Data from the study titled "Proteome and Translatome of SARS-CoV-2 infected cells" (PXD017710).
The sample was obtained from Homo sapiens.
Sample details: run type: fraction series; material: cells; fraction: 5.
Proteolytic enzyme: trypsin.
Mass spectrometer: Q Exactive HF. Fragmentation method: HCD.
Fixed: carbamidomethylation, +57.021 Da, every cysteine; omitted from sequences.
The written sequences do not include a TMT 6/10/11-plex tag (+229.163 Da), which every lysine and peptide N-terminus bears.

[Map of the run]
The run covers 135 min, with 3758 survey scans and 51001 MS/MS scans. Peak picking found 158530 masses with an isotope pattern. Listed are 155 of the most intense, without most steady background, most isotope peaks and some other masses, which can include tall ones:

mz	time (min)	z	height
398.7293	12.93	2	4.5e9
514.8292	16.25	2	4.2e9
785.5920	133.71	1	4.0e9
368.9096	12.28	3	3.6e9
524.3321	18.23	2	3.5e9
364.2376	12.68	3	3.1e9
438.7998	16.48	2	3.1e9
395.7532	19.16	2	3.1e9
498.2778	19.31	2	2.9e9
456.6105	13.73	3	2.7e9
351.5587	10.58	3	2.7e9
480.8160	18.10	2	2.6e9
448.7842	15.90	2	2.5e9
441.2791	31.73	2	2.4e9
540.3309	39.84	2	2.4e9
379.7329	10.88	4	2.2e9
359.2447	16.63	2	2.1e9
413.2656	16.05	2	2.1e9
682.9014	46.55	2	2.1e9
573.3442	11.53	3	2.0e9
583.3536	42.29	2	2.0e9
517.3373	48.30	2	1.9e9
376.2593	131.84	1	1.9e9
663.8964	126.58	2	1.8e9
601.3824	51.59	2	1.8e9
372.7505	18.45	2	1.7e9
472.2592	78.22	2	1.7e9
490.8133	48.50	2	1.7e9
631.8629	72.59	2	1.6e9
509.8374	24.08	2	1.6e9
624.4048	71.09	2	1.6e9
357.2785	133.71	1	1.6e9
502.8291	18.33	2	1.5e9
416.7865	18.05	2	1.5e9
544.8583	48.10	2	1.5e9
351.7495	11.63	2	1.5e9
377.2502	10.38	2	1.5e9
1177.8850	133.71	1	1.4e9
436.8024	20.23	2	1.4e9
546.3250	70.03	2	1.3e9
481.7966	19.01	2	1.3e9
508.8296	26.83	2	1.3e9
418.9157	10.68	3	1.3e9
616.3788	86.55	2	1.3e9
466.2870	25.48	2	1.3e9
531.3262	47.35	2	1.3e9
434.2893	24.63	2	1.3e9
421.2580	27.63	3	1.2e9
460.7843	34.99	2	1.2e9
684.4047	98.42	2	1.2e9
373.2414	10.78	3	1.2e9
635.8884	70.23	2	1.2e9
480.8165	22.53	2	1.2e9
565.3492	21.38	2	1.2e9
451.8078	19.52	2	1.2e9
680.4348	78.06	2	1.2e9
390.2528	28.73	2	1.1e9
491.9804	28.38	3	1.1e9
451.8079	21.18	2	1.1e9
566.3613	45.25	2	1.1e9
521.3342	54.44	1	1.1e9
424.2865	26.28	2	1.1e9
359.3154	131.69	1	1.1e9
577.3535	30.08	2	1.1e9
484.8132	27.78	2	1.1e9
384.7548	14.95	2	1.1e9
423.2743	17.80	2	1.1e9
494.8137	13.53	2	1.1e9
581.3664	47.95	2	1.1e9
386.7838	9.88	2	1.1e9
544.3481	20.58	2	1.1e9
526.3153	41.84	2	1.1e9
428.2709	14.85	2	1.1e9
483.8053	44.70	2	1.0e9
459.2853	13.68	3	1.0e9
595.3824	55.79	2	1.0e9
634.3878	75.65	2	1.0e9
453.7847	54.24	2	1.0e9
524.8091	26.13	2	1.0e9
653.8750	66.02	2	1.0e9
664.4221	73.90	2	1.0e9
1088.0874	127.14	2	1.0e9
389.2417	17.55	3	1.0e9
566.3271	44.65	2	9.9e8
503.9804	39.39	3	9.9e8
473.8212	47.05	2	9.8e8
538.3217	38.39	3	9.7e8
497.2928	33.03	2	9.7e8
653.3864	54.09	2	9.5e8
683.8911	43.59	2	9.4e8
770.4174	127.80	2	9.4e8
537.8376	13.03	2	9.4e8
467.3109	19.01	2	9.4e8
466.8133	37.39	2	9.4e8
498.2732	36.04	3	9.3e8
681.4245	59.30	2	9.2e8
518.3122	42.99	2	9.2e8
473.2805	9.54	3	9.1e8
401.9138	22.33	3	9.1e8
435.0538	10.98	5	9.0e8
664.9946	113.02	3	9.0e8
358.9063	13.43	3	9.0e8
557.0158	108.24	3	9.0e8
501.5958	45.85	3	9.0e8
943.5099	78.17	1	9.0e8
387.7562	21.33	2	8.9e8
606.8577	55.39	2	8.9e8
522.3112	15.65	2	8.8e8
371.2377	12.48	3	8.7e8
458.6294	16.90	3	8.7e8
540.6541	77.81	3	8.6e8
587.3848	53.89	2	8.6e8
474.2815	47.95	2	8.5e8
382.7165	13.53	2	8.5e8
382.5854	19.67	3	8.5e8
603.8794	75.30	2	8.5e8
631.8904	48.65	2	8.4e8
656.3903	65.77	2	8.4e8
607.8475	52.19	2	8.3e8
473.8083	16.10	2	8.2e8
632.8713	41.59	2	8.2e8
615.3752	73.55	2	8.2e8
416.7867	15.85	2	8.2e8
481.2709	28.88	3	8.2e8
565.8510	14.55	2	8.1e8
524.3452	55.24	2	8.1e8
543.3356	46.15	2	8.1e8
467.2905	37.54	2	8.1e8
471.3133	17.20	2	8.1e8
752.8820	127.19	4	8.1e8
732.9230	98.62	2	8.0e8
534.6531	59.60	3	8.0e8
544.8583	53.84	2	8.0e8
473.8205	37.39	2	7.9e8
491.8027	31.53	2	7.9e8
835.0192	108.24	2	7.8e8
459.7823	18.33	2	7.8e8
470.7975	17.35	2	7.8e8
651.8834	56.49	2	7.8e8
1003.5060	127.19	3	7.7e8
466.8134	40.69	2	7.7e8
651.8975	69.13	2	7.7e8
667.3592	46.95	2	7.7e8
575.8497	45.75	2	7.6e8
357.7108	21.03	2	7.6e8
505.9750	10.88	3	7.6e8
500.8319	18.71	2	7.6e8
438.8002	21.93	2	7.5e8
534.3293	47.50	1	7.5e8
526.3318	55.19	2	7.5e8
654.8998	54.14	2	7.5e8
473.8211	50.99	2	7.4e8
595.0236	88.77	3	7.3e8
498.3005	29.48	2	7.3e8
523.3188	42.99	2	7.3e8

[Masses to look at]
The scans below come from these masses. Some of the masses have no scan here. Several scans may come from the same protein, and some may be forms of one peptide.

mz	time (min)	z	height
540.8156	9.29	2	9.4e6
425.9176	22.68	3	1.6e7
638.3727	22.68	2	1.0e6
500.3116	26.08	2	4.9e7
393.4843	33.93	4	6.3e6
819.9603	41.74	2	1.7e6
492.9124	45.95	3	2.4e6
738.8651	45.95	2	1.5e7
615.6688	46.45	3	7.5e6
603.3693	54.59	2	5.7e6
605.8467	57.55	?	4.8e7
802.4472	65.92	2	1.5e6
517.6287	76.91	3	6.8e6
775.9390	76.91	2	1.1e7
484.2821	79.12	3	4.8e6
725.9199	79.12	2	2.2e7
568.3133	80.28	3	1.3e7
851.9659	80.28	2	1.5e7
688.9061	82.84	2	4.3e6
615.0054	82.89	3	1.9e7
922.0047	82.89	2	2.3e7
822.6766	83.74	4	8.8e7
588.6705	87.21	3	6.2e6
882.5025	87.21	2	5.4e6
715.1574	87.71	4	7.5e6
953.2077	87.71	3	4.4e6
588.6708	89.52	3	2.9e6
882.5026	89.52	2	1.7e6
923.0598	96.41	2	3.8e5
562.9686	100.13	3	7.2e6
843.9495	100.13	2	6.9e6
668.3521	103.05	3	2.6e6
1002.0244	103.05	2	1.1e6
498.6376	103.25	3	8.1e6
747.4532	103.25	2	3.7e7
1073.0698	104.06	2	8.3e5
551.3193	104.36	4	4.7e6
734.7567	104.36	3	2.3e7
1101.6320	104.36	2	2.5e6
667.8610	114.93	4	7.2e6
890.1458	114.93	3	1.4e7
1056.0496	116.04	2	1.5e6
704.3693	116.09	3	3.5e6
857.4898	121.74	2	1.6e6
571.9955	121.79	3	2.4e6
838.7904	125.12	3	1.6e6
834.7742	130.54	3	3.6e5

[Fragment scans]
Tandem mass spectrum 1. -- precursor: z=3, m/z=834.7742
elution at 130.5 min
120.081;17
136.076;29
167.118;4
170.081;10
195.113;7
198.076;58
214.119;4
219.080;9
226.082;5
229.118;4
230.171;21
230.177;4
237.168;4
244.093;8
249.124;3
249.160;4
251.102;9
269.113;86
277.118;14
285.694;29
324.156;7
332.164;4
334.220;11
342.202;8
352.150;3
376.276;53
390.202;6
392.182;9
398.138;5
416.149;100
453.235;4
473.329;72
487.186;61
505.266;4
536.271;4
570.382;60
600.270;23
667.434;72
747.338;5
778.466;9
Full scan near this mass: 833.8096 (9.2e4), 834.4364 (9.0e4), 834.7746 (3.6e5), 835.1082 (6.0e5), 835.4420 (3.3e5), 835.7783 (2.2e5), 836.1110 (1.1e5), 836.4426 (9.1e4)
Match: no peptide assigned

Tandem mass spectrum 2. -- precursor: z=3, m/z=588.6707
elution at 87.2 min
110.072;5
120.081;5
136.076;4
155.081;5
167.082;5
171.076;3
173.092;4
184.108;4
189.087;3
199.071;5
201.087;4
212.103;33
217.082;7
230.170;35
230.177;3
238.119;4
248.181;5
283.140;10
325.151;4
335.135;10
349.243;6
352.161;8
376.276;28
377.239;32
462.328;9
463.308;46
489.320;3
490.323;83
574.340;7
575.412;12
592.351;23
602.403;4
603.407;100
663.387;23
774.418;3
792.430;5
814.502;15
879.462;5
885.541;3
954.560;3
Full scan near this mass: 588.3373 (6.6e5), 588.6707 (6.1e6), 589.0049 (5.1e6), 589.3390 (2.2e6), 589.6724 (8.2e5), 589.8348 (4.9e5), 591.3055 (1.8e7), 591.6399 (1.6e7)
Match: FLIPNASQ(+0.98)AESK (confident)
Peak assignments: immonium F = 120.081; int. Q(+0.98)A-CO = 173.092; int. PN-CO = 184.108; int. SQ(+0.98)-CO = 189.087; int. SQ(+0.98)-H2O = 199.071; int. Q(+0.98)A = 201.087; int. PN = 212.103; int. SQ(+0.98) = 217.082; cleaved tag = 230.170; int. PNA = 283.140; a(1) = 349.243; y(1) = 376.276; b(1) = 377.239; a(2) = 462.328; y(2) = 463.308; b(2) = 490.323; y(3)-H2O = 574.340; a(3) = 575.412; y(3) = 592.351; b(3) = 603.407; y(4) = 663.387; y(5)-H2O = 774.418; y(5) = 792.430; b(5) = 814.502; y(6) = 879.462; b(6) = 885.541; b(7)-H2O = 954.560

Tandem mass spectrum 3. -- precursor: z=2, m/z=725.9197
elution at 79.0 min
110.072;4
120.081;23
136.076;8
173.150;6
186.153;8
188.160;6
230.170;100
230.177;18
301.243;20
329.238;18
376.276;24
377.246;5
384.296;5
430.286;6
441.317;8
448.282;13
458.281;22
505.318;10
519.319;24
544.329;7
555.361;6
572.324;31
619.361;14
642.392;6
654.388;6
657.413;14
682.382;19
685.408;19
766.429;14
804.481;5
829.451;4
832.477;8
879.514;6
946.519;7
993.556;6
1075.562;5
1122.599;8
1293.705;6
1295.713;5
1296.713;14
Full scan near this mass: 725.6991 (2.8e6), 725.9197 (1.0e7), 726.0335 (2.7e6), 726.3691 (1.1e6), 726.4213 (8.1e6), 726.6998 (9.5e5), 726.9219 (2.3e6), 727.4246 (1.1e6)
Match: VENLFNEK (confident)
Peak assignments: immonium F = 120.081; cleaved tag = 230.170; a(1) = 301.243; b(1) = 329.238; y(1) = 376.276; a(2) = 430.286; b(2) = 458.281; y(2) = 505.318; a(3) = 544.329; b(3) = 572.324; y(3) = 619.361; a(4) = 657.413; b(4) = 685.408; y(4) = 766.429; a(5) = 804.481; b(5) = 832.477; y(5) = 879.514; b(6) = 946.519; y(6) = 993.556; b(7) = 1075.562; y(7) = 1122.599

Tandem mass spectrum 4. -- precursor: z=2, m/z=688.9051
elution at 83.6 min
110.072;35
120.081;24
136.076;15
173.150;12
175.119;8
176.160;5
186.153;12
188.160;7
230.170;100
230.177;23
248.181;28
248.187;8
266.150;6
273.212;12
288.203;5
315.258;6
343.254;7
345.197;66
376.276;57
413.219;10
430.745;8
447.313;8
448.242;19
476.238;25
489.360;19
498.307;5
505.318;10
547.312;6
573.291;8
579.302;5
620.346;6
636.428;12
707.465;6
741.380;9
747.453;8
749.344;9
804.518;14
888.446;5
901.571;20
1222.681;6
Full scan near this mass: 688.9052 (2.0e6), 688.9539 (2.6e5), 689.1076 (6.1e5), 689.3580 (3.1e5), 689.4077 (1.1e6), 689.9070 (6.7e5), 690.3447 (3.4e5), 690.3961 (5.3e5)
Match: DMPPAFIK (confident)
Peak assignments: immonium F = 120.081; cleaved tag = 230.170; int. PPA = 266.150; b(1) = 345.197; y(1) = 376.276; int. PPAF = 413.219; a(2) = 448.242; b(2) = 476.238; y(2) = 489.360; b(3) = 573.291; y(3) = 636.428; y(4) = 707.465; b(5) = 741.380; y(5) = 804.518; b(6) = 888.446; y(6) = 901.571

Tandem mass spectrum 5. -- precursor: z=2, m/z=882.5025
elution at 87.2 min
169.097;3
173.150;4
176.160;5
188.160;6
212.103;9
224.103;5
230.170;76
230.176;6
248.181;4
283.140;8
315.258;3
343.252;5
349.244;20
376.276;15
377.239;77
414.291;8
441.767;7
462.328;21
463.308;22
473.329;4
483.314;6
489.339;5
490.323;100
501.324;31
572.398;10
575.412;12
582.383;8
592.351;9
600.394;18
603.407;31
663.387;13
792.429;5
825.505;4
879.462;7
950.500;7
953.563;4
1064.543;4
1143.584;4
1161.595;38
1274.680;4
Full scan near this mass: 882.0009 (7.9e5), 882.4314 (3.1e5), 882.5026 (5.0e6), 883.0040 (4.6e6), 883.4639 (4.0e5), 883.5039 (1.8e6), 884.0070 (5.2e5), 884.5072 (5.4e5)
Same neutral mass as scan 2, in a different charge state and at about the same time. Shared peaks include that scan's b(2), b(3), y(1), y(2), y(3), y(4), y(5) and y(6).
Match: FLIPNASQ(+0.98)AESK (confident)
Peak assignments: int. PN = 212.103; cleaved tag = 230.170; int. PNA = 283.140; a(1) = 349.244; y(1) = 376.276; b(1) = 377.239; a(2) = 462.328; y(2) = 463.308; b(2) = 490.323; a(3) = 575.412; y(3) = 592.351; b(3) = 603.407; y(4) = 663.387; y(5) = 792.429; y(6) = 879.462; y(7) = 950.500; y(8) = 1064.543; y(9)-H2O = 1143.584; y(9) = 1161.595; y(10) = 1274.680

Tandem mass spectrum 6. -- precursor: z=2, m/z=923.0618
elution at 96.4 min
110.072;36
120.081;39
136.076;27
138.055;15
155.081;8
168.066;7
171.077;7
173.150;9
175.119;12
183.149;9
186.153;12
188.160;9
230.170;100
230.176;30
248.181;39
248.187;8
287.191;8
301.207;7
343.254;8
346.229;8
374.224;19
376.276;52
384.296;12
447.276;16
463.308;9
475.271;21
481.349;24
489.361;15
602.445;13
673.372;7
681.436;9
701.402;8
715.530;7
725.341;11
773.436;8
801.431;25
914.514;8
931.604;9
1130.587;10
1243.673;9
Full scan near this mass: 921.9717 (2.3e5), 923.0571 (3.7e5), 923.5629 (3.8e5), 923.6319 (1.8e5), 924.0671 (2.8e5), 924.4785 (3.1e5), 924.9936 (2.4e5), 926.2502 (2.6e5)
Match: GSTPTQISEIIIK (confident)
Peak assignments: cleaved tag = 230.170; b(1) = 287.191; a(2) = 346.229; b(2) = 374.224; y(1) = 376.276; a(3) = 447.276; b(3) = 475.271; y(2) = 489.361; y(3) = 602.445; b(5) = 673.372; y(4) = 715.530; a(6) = 773.436; b(6) = 801.431; b(7) = 914.514; y(6) = 931.604; b(9) = 1130.587; b(10) = 1243.673

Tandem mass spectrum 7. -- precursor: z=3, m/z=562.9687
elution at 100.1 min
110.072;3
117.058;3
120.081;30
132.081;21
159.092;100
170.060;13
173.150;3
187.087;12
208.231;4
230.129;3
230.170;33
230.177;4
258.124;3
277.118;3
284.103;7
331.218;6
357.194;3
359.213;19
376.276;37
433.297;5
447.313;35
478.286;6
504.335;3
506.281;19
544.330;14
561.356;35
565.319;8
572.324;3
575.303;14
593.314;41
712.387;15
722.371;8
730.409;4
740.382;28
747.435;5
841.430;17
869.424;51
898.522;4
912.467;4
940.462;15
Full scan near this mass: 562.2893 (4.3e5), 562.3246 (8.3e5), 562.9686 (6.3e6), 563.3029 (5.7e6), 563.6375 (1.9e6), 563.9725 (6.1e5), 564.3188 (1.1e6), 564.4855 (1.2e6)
Match: EFSFEAWNAK (confident)
Peak assignments: immonium F = 120.081; immonium W = 159.092; int. AW-CO = 230.129; cleaved tag = 230.170; int. AW = 258.124; int. FE = 277.118; a(1) = 331.218; b(1) = 359.213; y(1) = 376.276; y(2) = 447.313; a(2) = 478.286; b(2) = 506.281; y(3)-NH3 = 544.330; y(3) = 561.356; a(3) = 565.319; b(3)-H2O = 575.303; b(3) = 593.314; a(4) = 712.387; b(4)-H2O = 722.371; y(4)-NH3 = 730.409; b(4) = 740.382; y(4) = 747.435; a(5) = 841.430; b(5) = 869.424; a(6) = 912.467; b(6) = 940.462

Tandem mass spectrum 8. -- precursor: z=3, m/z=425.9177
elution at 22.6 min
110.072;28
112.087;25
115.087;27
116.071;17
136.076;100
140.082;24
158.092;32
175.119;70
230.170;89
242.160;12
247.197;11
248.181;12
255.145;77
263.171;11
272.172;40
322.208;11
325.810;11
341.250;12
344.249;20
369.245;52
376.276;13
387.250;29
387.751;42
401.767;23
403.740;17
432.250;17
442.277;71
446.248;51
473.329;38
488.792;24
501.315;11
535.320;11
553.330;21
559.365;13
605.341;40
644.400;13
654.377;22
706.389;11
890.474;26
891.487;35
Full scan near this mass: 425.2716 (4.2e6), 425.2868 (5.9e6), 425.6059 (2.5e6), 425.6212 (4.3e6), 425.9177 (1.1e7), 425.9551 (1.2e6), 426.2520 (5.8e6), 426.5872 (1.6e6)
Match: RPSTYGIPR (confident)
Peak assignments: immonium R-NH3 = 112.087; immonium Y = 136.076; y(1)-NH3 = 158.092; y(1) = 175.119; cleaved tag = 230.170; y(2)-NH3 = 255.145; y(2) = 272.172; y(4) = 442.277; b(6)^2 = 446.248; b(3)-NH3 = 553.330; y(5) = 605.341; b(4)-NH3 = 654.377; y(6) = 706.389; y(8) = 890.474; b(6) = 891.487

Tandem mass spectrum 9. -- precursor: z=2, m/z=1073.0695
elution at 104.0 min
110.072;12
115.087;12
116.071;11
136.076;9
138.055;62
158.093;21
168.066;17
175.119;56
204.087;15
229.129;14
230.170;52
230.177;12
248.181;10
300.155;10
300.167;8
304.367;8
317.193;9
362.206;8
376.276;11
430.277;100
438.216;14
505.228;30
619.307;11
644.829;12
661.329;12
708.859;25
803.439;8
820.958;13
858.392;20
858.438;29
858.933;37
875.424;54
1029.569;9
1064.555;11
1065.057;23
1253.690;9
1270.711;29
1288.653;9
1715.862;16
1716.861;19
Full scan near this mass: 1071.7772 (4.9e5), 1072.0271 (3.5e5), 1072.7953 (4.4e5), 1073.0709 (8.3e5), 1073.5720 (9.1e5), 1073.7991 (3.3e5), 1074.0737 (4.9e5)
Match: CDRVDQLTAQLADLAAR (confident)
Peak assignments: y(1)-NH3 = 158.093; y(1) = 175.119; y(2)-NH3 = 229.129; cleaved tag = 230.170; int. LAD = 300.155; y(3)-NH3 = 300.167; y(3) = 317.193; a(1) = 362.206; y(4) = 430.277; b(2) = 505.228; b(9)^2 = 644.829; b(3) = 661.329; b(10)^2 = 708.859; y(15)^2 = 820.958; b(5)-NH3 = 858.392; b(13)^2 = 858.438; b(13)^2 isotope = 858.933; b(5) = 875.424; y(10) = 1029.569; p-NH3^2 = 1064.555; p-NH3^2 isotope = 1065.057; y(12)-NH3 = 1253.690; y(12) = 1270.711; b(9) = 1288.653; b(13) = 1715.862; b(13) isotope = 1716.861

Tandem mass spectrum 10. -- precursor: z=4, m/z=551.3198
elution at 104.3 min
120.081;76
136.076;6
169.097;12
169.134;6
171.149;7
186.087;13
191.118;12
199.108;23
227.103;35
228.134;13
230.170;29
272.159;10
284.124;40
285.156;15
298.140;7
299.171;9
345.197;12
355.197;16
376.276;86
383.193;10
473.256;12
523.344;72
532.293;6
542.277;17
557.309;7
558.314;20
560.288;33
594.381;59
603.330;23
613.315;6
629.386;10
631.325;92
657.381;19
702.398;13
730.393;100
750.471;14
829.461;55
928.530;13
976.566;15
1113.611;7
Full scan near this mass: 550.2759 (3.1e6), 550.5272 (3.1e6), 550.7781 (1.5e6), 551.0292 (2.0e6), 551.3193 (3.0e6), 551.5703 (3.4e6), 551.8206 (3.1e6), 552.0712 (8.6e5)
Match: DQSAVVVQGLPEGVAFK (confident)
Peak assignments: immonium F = 120.081; int. QG = 186.087; int. PE-CO = 199.108; int. PE = 227.103; int. VQ = 228.134; cleaved tag = 230.170; int. PEG = 284.124; int. VQG = 285.156; int. QGL = 299.171; b(1) = 345.197; y(1) = 376.276; int. PEGV = 383.193; b(2) = 473.256; y(2) = 523.344; a(3) = 532.293; b(3)-H2O = 542.277; b(3) = 560.288; y(3) = 594.381; a(4) = 603.330; b(4)-H2O = 613.315; b(4) = 631.325; a(5) = 702.398; b(5) = 730.393; y(5) = 750.471; b(6) = 829.461; b(7) = 928.530; y(7) = 976.566; b(9) = 1113.611

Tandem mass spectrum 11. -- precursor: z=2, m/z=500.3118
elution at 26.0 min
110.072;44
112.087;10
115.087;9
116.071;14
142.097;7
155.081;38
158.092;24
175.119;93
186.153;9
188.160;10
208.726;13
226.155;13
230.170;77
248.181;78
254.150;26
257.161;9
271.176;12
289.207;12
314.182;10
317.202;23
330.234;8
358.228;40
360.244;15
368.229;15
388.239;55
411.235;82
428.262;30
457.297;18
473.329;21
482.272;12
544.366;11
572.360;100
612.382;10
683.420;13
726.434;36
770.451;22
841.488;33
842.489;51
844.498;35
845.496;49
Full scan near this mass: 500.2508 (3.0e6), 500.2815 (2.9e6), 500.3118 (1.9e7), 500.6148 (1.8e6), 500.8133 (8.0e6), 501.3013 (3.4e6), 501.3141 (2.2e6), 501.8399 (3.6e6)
Match: SALAPGVR (confident)
Peak assignments: immonium R-NH3 = 112.087; int. PG = 155.081; y(1)-NH3 = 158.092; y(1) = 175.119; cleaved tag = 230.170; int. PGV = 254.150; y(2)-NH3 = 257.161; a(1) = 289.207; y(3)-NH3 = 314.182; b(1) = 317.202; a(2) = 360.244; b(2) = 388.239; y(4)-NH3 = 411.235; y(4) = 428.262; a(3) = 473.329; y(5)-NH3 = 482.272; a(4) = 544.366; b(4) = 572.360; y(6) = 612.382; y(7) = 683.420; b(6) = 726.434

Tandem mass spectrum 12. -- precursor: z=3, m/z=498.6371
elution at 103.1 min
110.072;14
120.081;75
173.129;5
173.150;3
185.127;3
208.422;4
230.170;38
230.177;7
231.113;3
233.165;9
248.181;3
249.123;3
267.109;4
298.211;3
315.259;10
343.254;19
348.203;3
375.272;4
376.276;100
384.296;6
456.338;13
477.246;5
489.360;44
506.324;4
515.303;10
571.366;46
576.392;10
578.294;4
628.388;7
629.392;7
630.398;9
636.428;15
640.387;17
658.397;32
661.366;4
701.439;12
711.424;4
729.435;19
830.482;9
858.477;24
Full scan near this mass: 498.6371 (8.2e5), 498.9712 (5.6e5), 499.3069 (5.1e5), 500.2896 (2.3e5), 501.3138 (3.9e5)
Match: ILDSAEFIK (confident)
Peak assignments: immonium F = 120.081; cleaved tag = 230.170; a(1) = 315.259; b(1) = 343.254; y(1) = 376.276; b(2) = 456.338; y(2) = 489.360; b(3) = 571.366; a(4) = 630.398; y(3) = 636.428; b(4)-H2O = 640.387; b(4) = 658.397; a(5) = 701.439; b(5)-H2O = 711.424; b(5) = 729.435; a(6) = 830.482; b(6) = 858.477

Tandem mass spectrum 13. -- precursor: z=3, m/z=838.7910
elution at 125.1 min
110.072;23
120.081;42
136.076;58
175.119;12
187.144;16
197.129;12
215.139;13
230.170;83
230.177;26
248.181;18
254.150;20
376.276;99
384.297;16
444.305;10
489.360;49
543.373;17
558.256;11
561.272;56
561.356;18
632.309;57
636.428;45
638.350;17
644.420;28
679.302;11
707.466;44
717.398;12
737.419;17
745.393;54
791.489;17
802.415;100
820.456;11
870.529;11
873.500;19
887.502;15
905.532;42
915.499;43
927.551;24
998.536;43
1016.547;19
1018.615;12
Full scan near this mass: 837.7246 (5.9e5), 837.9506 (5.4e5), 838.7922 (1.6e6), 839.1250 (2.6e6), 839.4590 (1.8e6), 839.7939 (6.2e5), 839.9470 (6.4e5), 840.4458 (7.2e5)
Match: SEDALGLTITDNGAGYAFIK (confident)
Peak assignments: immonium F = 120.081; immonium Y = 136.076; int. LT-CO = 187.144; int. LT-H2O = 197.129; int. LT = 215.139; cleaved tag = 230.170; y(1) = 376.276; y(2) = 489.360; b(3) = 561.272; b(4) = 632.309; y(3) = 636.428; y(4) = 707.466; a(5) = 717.398; b(5) = 745.393; b(6) = 802.415; y(5) = 870.529; a(7) = 887.502; b(7) = 915.499; y(6) = 927.551; b(8)-H2O = 998.536; b(8) = 1016.547

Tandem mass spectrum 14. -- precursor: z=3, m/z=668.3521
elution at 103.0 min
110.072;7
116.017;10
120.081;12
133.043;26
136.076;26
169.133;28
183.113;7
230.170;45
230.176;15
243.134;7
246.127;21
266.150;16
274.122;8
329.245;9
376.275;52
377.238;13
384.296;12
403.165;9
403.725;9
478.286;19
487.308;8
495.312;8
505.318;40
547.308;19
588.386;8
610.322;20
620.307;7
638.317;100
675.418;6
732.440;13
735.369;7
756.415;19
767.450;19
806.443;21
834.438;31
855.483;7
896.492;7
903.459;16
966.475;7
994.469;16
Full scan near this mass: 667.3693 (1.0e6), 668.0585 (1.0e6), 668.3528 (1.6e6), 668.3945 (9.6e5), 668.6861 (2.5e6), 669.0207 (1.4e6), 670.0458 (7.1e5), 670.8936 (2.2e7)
Match: FTCPVCLEVYEK (confident)
Peak assignments: immonium F = 120.081; immonium C(cam) = 133.043; immonium Y = 136.076; cleaved tag = 230.170; int. LE = 243.134; int. CL-CO = 246.127; int. CL = 274.122; y(1) = 376.275; b(1) = 377.238; int. CLE = 403.165; b(2) = 478.286; y(2)-H2O = 487.308; y(2) = 505.318; a(3) = 610.322; b(3)-H2O = 620.307; b(3) = 638.317; b(4) = 735.369; y(4) = 767.450; a(5) = 806.443; b(5) = 834.438; y(5) = 896.492; a(6) = 966.475; b(6) = 994.469

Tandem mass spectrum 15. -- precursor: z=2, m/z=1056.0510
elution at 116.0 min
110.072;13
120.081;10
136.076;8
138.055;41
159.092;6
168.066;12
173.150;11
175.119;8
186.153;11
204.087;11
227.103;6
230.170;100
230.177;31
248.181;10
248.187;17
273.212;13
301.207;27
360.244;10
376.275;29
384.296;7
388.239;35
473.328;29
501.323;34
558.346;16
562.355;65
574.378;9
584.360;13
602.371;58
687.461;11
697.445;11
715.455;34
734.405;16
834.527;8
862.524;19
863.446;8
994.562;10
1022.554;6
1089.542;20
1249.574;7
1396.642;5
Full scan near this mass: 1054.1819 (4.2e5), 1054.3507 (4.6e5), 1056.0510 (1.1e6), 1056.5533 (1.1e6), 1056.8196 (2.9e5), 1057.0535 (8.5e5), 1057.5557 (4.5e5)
Match: ASLTLFCPEEGDWK (confident)
Peak assignments: immonium F = 120.081; immonium W = 159.092; int. PE = 227.103; cleaved tag = 230.170; a(1) = 273.212; b(1) = 301.207; a(2) = 360.244; y(1) = 376.275; b(2) = 388.239; a(3) = 473.328; b(3) = 501.323; y(2) = 562.355; a(4) = 574.378; b(4)-H2O = 584.360; b(4) = 602.371; a(5) = 687.461; b(5)-H2O = 697.445; b(5) = 715.455; y(4) = 734.405; a(6) = 834.527; b(6) = 862.524; y(5) = 863.446; a(7) = 994.562; b(7) = 1022.554; y(7) = 1089.542; y(8) = 1249.574; y(9) = 1396.642

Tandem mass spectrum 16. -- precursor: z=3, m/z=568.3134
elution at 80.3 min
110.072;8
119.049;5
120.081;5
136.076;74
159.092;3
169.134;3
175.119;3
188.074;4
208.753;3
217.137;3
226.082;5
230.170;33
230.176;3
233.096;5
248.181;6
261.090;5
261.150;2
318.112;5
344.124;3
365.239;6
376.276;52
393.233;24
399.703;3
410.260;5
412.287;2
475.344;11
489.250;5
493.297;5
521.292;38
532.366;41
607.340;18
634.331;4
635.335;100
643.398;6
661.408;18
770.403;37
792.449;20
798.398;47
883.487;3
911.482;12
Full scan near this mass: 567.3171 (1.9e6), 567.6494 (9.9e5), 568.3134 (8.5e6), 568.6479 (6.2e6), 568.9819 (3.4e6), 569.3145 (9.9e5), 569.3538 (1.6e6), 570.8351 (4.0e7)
Match: YQNYIMEGVK (confident)
Peak assignments: immonium Y = 136.076; cleaved tag = 230.170; int. ME-CO = 233.096; int. ME = 261.090; int. MEG = 318.112; a(1) = 365.239; y(1) = 376.276; b(1) = 393.233; y(2) = 475.344; a(2) = 493.297; b(2) = 521.292; y(3) = 532.366; a(3) = 607.340; b(3) = 635.335; y(4)-H2O = 643.398; y(4) = 661.408; a(4) = 770.403; y(5) = 792.449; b(4) = 798.398; a(5) = 883.487; b(5) = 911.482

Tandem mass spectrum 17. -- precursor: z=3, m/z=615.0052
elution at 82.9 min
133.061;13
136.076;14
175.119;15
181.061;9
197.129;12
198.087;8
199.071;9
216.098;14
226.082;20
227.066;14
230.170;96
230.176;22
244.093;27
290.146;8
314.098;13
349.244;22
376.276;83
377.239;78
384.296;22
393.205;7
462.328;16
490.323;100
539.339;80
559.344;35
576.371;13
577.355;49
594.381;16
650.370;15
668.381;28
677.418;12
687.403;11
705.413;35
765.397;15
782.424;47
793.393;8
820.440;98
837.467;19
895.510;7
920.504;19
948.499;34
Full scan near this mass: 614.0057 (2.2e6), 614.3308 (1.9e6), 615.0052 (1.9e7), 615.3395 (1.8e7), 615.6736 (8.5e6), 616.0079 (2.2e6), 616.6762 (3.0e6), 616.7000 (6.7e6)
Match: FLSQDQINEYK (confident)
Peak assignments: immonium Y = 136.076; int. SQ-H2O = 198.087; int. SQ = 216.098; cleaved tag = 230.170; int. QD = 244.093; a(1) = 349.244; y(1) = 376.276; b(1) = 377.239; a(2) = 462.328; b(2) = 490.323; y(2) = 539.339; b(3)-H2O = 559.344; b(3) = 577.355; y(3)-H2O = 650.370; y(3) = 668.381; a(4) = 677.418; b(4)-H2O = 687.403; b(4) = 705.413; y(4)-NH3 = 765.397; y(4) = 782.424; b(5) = 820.440; y(5) = 895.510; a(6) = 920.504; b(6) = 948.499

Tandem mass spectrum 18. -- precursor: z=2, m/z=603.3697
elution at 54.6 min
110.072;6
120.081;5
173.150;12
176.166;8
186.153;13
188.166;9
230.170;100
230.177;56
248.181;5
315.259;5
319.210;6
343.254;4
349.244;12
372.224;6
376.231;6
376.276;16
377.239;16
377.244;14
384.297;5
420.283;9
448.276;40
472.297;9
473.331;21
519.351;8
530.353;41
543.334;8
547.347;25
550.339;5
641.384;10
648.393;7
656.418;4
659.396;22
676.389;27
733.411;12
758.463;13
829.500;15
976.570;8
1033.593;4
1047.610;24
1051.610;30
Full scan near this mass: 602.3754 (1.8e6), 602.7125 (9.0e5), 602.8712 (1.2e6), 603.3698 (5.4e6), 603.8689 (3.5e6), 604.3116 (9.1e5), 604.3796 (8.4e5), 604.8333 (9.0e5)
Match: FASPTPK (tentative)
Peak assignments: immonium F = 120.081; cleaved tag = 230.170; a(1) = 349.244; y(1) = 376.276; b(1) = 377.239; a(2) = 420.283; b(2) = 448.276; y(2) = 473.331; b(5) = 733.411; y(5) = 758.463; y(6) = 829.500

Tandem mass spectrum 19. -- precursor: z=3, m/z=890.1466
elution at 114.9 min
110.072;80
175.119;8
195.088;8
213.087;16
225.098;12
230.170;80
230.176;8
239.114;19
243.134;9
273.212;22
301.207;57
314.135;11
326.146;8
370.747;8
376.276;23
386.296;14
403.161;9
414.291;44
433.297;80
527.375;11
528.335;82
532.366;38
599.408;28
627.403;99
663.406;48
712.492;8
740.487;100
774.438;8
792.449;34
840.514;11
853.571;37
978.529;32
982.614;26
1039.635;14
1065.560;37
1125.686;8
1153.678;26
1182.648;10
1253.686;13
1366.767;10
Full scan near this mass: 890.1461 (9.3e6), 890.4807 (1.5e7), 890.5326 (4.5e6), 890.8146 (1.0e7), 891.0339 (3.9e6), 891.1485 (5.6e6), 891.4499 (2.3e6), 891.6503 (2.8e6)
Match: AINVLLEGNPDTHSWEMVGK (confident)
Peak assignments: immonium H = 110.072; int. PD = 213.087; int. HS = 225.098; cleaved tag = 230.170; int. TH = 239.114; int. LE = 243.134; a(1) = 273.212; b(1) = 301.207; int. PDT = 314.135; int. THS = 326.146; y(1) = 376.276; a(2) = 386.296; int. SWE = 403.161; b(2) = 414.291; y(2) = 433.297; b(3) = 528.335; y(3) = 532.366; a(4) = 599.408; b(4) = 627.403; y(4) = 663.406; a(5) = 712.492; b(5) = 740.487; y(5)-H2O = 774.438; y(5) = 792.449; b(6) = 853.571; y(6) = 978.529; b(7) = 982.614; b(8) = 1039.635; y(7) = 1065.560; a(9) = 1125.686; b(9) = 1153.678
Further peaks fit a co-eluting peptide: ALIAGGGAPEIELALR, charge 2, m/z 890.53; its peaks: y(1) = 175.119; b(3) = 527.375; b(8) = 840.514; y(12) = 1182.648; y(13) = 1253.686; y(14) = 1366.767

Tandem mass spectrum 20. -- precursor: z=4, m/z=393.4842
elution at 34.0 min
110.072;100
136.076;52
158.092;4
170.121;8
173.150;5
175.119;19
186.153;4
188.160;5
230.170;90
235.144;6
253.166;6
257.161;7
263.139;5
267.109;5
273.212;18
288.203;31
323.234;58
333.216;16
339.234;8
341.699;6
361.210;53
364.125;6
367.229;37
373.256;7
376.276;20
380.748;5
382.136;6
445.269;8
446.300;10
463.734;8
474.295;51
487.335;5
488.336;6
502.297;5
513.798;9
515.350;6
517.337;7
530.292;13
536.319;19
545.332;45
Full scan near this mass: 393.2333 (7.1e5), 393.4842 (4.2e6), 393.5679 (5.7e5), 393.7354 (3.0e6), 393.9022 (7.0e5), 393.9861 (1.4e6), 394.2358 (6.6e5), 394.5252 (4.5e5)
Match: MLAHEDLRK (confident)
Peak assignments: immonium H = 110.072; cleaved tag = 230.170; int. HE = 267.109; y(3)^2 = 323.234; a(1) = 333.216; b(4)^2 = 341.699; b(1) = 361.210; int. HED-H2O = 364.125; y(1) = 376.276; y(4)^2 = 380.748; int. HED = 382.136; y(5)^2 = 445.269; a(2) = 446.300; b(6)^2 = 463.734; b(2) = 474.295; y(6)^2 = 513.798; y(2)-NH3 = 515.350; a(3) = 517.337; b(3) = 545.332

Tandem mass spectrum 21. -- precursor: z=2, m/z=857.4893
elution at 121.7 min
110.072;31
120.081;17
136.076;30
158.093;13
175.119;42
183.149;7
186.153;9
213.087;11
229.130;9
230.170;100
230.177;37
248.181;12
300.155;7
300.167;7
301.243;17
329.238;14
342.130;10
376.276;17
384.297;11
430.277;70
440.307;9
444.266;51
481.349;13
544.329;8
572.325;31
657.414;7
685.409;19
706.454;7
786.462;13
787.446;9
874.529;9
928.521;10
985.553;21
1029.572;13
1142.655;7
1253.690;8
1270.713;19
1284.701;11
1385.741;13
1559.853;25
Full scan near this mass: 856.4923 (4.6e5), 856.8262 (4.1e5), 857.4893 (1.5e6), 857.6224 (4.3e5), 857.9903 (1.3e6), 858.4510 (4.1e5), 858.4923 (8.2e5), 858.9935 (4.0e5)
Relative to scan 9, the neutral mass is about 431.16 Da lighter. Recurring here: scan 9's y(1), y(4), y(10) and y(12). Moved by the same mass: scan 9's b(5) to 444.266 (b(2) here), b(13) to 1284.701 (b(10) here).
Match: VDQLTAQLADLAAR (confident)
Peak assignments: y(1)-NH3 = 158.093; y(1) = 175.119; y(2)-NH3 = 229.130; cleaved tag = 230.170; int. LAD = 300.155; y(3)-NH3 = 300.167; a(1) = 301.243; b(1) = 329.238; y(4) = 430.277; b(2) = 444.266; a(3) = 544.329; b(3) = 572.325; a(4) = 657.414; b(4) = 685.409; b(5) = 786.462; y(9) = 928.521; b(7) = 985.553; y(10) = 1029.572; y(11) = 1142.655; y(12)-NH3 = 1253.690; y(12) = 1270.713; b(10) = 1284.701; y(13) = 1385.741

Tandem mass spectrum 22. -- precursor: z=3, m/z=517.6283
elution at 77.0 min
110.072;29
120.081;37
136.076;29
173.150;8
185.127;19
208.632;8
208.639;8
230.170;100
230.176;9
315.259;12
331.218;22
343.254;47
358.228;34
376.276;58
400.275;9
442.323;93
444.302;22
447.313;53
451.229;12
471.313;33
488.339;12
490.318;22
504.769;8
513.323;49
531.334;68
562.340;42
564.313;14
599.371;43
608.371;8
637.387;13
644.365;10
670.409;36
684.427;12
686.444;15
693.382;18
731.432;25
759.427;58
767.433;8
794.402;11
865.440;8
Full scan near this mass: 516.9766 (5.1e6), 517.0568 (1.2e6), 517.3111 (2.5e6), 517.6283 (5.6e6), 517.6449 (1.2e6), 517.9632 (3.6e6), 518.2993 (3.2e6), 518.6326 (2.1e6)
Match: TISPMVMDAK (confident)
Peak assignments: cleaved tag = 230.170; b(1) = 331.218; y(1) = 376.276; b(2) = 444.302; y(2) = 447.313; b(3)-H2O = 513.323; b(3) = 531.334; y(3) = 562.340; y(4) = 693.382; a(5) = 731.432; b(5) = 759.427

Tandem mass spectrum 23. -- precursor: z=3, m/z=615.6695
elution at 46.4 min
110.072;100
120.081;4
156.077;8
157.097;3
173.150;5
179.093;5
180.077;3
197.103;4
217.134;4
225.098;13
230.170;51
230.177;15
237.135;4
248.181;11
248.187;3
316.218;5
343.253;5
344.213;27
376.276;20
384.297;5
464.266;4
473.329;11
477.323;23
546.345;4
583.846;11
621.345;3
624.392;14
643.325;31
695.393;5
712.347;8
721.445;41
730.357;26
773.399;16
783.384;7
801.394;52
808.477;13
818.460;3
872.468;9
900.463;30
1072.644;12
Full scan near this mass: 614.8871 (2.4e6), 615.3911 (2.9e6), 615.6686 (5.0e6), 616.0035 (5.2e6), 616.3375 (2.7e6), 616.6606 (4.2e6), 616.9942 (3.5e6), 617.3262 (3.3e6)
Match: NPSDSAVHSPFTK (confident)
Peak assignments: immonium H = 110.072; immonium F = 120.081; int. HS-CO = 197.103; int. HS = 225.098; cleaved tag = 230.170; int. VH = 237.135; a(1) = 316.218; b(1) = 344.213; y(1) = 376.276; y(6)-H2O^2 = 464.266; y(2) = 477.323; y(3) = 624.392; b(4) = 643.325; b(5)-H2O = 712.347; y(4) = 721.445; b(5) = 730.357; a(6) = 773.399; b(6)-H2O = 783.384; b(6) = 801.394; y(5) = 808.477; a(7) = 872.468; b(7) = 900.463

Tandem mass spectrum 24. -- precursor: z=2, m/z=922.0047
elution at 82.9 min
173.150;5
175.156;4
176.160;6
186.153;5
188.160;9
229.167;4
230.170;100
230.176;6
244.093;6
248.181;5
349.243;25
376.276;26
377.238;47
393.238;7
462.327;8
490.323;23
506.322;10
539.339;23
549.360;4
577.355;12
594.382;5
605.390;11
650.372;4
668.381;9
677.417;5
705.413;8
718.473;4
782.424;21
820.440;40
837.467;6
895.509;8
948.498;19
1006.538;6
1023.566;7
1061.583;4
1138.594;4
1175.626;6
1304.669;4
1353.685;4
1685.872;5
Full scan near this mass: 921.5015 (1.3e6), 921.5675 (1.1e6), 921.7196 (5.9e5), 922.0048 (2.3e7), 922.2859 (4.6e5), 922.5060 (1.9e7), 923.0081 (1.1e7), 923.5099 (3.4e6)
The same neutral mass as scan 17, at another charge and at about the same time. The peaks in common include scan 17's b(4), b(5), b(6), y(1), y(2), y(3), y(4) and y(5).
Match: FLSQDQINEYK (confident)
Peak assignments: cleaved tag = 230.170; int. QD = 244.093; a(1) = 349.243; y(1) = 376.276; b(1) = 377.238; a(2) = 462.327; b(2) = 490.323; y(2) = 539.339; a(3) = 549.360; b(3) = 577.355; y(3)-H2O = 650.372; y(3) = 668.381; a(4) = 677.417; b(4) = 705.413; y(4) = 782.424; b(5) = 820.440; y(5) = 895.509; b(6) = 948.498; y(6)-NH3 = 1006.538; y(6) = 1023.566; b(7) = 1061.583; y(7) = 1138.594; b(8) = 1175.626; b(9) = 1304.669; y(9) = 1353.685

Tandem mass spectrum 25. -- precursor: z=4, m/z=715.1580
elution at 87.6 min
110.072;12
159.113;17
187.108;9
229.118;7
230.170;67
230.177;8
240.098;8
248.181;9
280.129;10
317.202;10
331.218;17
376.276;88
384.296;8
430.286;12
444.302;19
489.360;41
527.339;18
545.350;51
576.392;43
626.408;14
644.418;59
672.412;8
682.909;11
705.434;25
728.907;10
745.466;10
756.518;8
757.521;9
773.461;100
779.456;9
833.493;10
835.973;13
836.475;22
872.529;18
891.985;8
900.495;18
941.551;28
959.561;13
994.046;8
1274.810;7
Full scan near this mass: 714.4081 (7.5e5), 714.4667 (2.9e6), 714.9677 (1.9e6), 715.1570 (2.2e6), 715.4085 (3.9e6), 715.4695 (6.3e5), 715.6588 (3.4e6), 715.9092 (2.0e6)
Match: TLTVEVSVETIRNPQQQESLK (confident)
Peak assignments: int. VS-CO = 159.113; int. VS = 187.108; int. VE = 229.118; cleaved tag = 230.170; b(1) = 331.218; y(1) = 376.276; b(2) = 444.302; y(2) = 489.360; b(3)-H2O = 527.339; b(3) = 545.350; y(3) = 576.392; b(4)-H2O = 626.408; b(4) = 644.418; y(4) = 705.434; y(10)^2 = 728.907; a(5) = 745.466; b(5) = 773.461; b(12)^2 = 779.456; y(5) = 833.493; y(12)^2 = 835.973; b(13)^2 = 836.475; b(6) = 872.529; y(13)-NH3^2 = 891.985; y(13)^2 = 900.495; b(7)-H2O = 941.551; b(7) = 959.561

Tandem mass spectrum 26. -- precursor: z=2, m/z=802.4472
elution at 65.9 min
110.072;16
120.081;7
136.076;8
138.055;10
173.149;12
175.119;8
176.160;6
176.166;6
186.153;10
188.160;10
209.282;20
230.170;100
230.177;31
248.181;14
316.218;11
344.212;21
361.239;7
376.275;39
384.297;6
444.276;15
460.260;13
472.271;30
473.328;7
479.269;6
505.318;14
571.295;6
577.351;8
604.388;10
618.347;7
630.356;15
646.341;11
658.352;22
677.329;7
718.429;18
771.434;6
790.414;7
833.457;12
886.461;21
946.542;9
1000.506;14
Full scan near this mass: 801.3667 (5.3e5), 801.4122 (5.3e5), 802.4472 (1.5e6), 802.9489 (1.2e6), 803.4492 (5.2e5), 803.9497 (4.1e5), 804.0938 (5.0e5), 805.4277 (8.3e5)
Match: NQWIDNVEK (confident)
Peak assignments: cleaved tag = 230.170; a(1) = 316.218; b(1) = 344.212; y(1) = 376.275; a(2) = 444.276; b(2) = 472.271; y(2) = 505.318; y(3) = 604.388; a(3) = 630.356; b(3) = 658.352; y(4) = 718.429; b(4) = 771.434; y(5) = 833.457; b(5) = 886.461; y(6) = 946.542; b(6) = 1000.506

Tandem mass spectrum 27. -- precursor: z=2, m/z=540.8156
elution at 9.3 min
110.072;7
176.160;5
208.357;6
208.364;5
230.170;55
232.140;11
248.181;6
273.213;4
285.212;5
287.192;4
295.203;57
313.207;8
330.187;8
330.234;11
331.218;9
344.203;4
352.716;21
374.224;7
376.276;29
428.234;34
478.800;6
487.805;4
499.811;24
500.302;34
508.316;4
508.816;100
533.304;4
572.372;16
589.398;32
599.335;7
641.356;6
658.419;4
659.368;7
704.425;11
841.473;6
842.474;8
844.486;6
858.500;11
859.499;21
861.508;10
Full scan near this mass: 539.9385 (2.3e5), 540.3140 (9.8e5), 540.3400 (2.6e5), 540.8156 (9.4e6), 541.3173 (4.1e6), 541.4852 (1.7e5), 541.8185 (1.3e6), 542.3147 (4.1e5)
Match: no peptide assigned

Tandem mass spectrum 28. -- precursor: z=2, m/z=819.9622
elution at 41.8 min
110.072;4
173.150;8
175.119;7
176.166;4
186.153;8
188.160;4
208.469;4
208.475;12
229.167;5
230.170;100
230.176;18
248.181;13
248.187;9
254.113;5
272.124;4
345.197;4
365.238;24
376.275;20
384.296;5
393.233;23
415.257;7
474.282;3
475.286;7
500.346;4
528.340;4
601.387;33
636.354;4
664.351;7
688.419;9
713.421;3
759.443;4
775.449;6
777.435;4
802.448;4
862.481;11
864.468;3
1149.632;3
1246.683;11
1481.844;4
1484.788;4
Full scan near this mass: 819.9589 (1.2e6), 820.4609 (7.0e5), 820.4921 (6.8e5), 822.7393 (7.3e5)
Match: YPSSISSSPQK (confident)
Peak assignments: cleaved tag = 230.170; int. PSS-H2O = 254.113; int. PSS = 272.124; a(1) = 365.238; y(1) = 376.275; b(1) = 393.233; y(3) = 601.387; a(4) = 636.354; b(4) = 664.351; y(4) = 688.419; y(5) = 775.449; b(5) = 777.435; y(6) = 862.481; b(6) = 864.468; y(9) = 1149.632; y(10) = 1246.683

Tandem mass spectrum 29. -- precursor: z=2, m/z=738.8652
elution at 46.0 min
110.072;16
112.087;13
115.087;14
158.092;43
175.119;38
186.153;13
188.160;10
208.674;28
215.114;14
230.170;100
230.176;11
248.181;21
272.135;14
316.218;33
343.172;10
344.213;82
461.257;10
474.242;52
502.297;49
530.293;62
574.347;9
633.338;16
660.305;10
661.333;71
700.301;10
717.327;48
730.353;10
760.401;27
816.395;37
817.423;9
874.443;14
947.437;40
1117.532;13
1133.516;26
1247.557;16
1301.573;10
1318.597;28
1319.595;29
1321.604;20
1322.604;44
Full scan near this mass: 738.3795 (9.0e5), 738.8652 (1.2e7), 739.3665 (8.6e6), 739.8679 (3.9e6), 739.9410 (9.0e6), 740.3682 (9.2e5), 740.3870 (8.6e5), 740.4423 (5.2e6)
Match: NWMVGGEGGAGGR (confident)
Peak assignments: immonium R-NH3 = 112.087; y(1)-NH3 = 158.092; y(1) = 175.119; y(2)-NH3 = 215.114; cleaved tag = 230.170; y(3)-NH3 = 272.135; a(1) = 316.218; y(4)-NH3 = 343.172; b(1) = 344.213; y(6) = 474.242; a(2) = 502.297; b(2) = 530.293; a(3) = 633.338; y(8) = 660.305; b(3) = 661.333; y(9)-NH3 = 700.301; y(9) = 717.327; p-NH3^2 = 730.353; b(4) = 760.401; y(10) = 816.395; b(5) = 817.423; b(6) = 874.443; y(11) = 947.437; b(9) = 1117.532; y(12) = 1133.516

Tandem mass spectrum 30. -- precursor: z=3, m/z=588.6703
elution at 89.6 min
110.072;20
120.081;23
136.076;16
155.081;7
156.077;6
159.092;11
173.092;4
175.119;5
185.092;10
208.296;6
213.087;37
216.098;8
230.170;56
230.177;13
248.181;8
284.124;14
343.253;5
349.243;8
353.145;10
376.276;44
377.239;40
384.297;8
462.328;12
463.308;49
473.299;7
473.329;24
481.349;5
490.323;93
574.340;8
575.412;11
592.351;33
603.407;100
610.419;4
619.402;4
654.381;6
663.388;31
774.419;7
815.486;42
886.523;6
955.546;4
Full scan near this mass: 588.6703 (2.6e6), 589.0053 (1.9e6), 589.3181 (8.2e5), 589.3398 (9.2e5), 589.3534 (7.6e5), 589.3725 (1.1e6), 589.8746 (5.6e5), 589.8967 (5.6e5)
Same precursor as scan 2, but 2 min later. A modification may sit on another residue here, which would move the fragments between the two sites. Shared peaks include that scan's b(1), b(2), b(3), y(1), y(2), y(3) and y(4).
Match: FLIPN(+0.98)ASQAESK (confident)
Peak assignments: immonium F = 120.081; int. PN(+0.98)-CO = 185.092; int. PN(+0.98) = 213.087; int. SQ = 216.098; cleaved tag = 230.170; int. PN(+0.98)A = 284.124; a(1) = 349.243; y(1) = 376.276; b(1) = 377.239; a(2) = 462.328; y(2) = 463.308; b(2) = 490.323; y(3)-H2O = 574.340; a(3) = 575.412; y(3) = 592.351; b(3) = 603.407; y(4) = 663.388; y(5)-NH3 = 774.419; b(5) = 815.486; b(6) = 886.523; b(7)-H2O = 955.546

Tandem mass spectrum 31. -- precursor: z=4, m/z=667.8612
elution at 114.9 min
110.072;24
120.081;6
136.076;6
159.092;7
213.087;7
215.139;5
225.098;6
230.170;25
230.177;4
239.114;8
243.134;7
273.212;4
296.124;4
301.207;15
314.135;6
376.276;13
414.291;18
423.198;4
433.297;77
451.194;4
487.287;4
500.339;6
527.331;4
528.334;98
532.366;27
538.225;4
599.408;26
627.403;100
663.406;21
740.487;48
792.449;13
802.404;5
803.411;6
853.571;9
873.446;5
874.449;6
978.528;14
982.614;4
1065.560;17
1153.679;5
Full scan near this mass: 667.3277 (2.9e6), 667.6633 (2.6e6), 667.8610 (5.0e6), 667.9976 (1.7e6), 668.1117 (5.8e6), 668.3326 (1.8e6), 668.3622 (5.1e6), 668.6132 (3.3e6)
Same neutral mass as scan 19, in a different charge state and at about the same time. The peaks in common include that scan's b(9), y(1), y(2), y(3), y(4), y(5), y(6) and y(7).
Match: AINVLLEGNPDTHSWEMVGK (confident)
Peak assignments: immonium H = 110.072; immonium W = 159.092; int. PD = 213.087; int. LE-CO = 215.139; int. HS = 225.098; cleaved tag = 230.170; int. TH = 239.114; int. LE = 243.134; a(1) = 273.212; int. PDT-H2O = 296.124; b(1) = 301.207; int. PDT = 314.135; y(1) = 376.276; b(2) = 414.291; y(2) = 433.297; int. PDTH = 451.194; a(3) = 500.339; b(3) = 528.334; y(3) = 532.366; int. PDTHS = 538.225; a(4) = 599.408; b(4) = 627.403; y(4) = 663.406; b(5) = 740.487; y(5) = 792.449; b(6) = 853.571; y(6) = 978.528; b(7) = 982.614; y(7) = 1065.560; b(9) = 1153.679

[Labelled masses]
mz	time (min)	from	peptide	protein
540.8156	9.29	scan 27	not assigned	-
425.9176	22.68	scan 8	RPSTYGIPR	GTF2I
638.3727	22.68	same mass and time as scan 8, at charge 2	RPSTYGIPR	GTF2I
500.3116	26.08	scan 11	SALAPGVR	RNF114
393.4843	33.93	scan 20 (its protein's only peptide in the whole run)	MLAHEDLRK	ARL5A (or a close relative) (rests on one peptide)
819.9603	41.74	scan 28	YPSSISSSPQK	UBAP2L
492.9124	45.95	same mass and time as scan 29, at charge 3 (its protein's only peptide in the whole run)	NWMVGGEGGAGGR	UQCC3 (rests on one peptide)
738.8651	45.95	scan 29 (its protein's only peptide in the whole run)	NWMVGGEGGAGGR	UQCC3 (rests on one peptide)
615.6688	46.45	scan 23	NPSDSAVHSPFTK	UBAP2L
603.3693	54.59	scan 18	FASPTPK (only a guess)	MYCBP2, if the peptide is right
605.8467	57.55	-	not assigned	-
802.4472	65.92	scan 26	NQWIDNVEK	VCL
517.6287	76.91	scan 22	TISPMVMDAK	VCL
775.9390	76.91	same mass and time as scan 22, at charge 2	TISPMVMDAK	VCL
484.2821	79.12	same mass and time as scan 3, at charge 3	VENLFNEK	GTF2I
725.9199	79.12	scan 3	VENLFNEK	GTF2I
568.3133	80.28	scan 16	YQNYIMEGVK	RNF114
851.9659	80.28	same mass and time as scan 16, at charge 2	YQNYIMEGVK	RNF114
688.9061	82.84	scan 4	DMPPAFIK	VCL
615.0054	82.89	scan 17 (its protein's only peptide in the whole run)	FLSQDQINEYK	CALML4 (rests on one peptide)
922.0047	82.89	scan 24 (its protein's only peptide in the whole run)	FLSQDQINEYK	CALML4 (rests on one peptide)
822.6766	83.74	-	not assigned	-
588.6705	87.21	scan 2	FLIPNASQ(+0.98)AESK	YWHAZ
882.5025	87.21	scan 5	FLIPNASQ(+0.98)AESK	YWHAZ
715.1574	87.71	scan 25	TLTVEVSVETIRNPQQQESLK	BAG2
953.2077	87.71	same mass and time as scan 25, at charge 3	TLTVEVSVETIRNPQQQESLK	BAG2
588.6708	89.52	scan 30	FLIPN(+0.98)ASQAESK	YWHAZ
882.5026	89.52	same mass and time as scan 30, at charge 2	FLIPN(+0.98)ASQAESK	YWHAZ
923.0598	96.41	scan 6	GSTPTQISEIIIK	MYCBP2
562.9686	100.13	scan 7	EFSFEAWNAK	GTF2I
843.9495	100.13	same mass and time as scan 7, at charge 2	EFSFEAWNAK	GTF2I
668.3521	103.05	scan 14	FTCPVCLEVYEK	RNF114
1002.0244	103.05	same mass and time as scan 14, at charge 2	FTCPVCLEVYEK	RNF114
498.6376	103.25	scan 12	ILDSAEFIK	GTF2I
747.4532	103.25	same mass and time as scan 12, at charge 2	ILDSAEFIK	GTF2I
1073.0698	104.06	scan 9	CDRVDQLTAQLADLAAR	VCL
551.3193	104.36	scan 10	DQSAVVVQGLPEGVAFK	GTF2I
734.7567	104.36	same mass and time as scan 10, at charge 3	DQSAVVVQGLPEGVAFK	GTF2I
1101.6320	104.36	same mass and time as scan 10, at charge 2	DQSAVVVQGLPEGVAFK	GTF2I
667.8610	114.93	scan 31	AINVLLEGNPDTHSWEMVGK	UBAP2L
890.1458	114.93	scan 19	AINVLLEGNPDTHSWEMVGK	UBAP2L
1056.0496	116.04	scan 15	ASLTLFCPEEGDWK	MAP1B
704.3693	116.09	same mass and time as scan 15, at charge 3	ASLTLFCPEEGDWK	MAP1B
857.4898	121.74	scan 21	VDQLTAQLADLAAR	VCL
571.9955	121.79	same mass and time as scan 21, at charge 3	VDQLTAQLADLAAR	VCL
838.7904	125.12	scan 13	SEDALGLTITDNGAGYAFIK	GIPC1
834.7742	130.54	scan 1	not assigned	-

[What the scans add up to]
- Scans 3, 7, 8, 10 and 12: 5 peptides of General transcription factor II-I (GTF2I, P78347). These scans cover residues 144-160, 410-418, 720-729, 737-744 and 929-937 of its 998 residues.
- Scans 4, 9, 21, 22 and 26: 5 peptides of Vinculin (VCL, P18206). These scans cover residues 73-80, 545-561, 700-708 and 793-802 of its 1134 residues.
- Scans 11, 14 and 16: 3 peptides of E3 ubiquitin-protein ligase RNF114 (RNF114, Q9Y508). These scans cover residues 27-38, 69-76 and 113-122 of its 228 residues.
- Scans 19, 23, 28 and 31: 3 peptides of Ubiquitin-associated protein 2-like (UBAP2L, Q14157). These scans cover residues 82-101, 408-420 and 602-612 of its 1087 residues.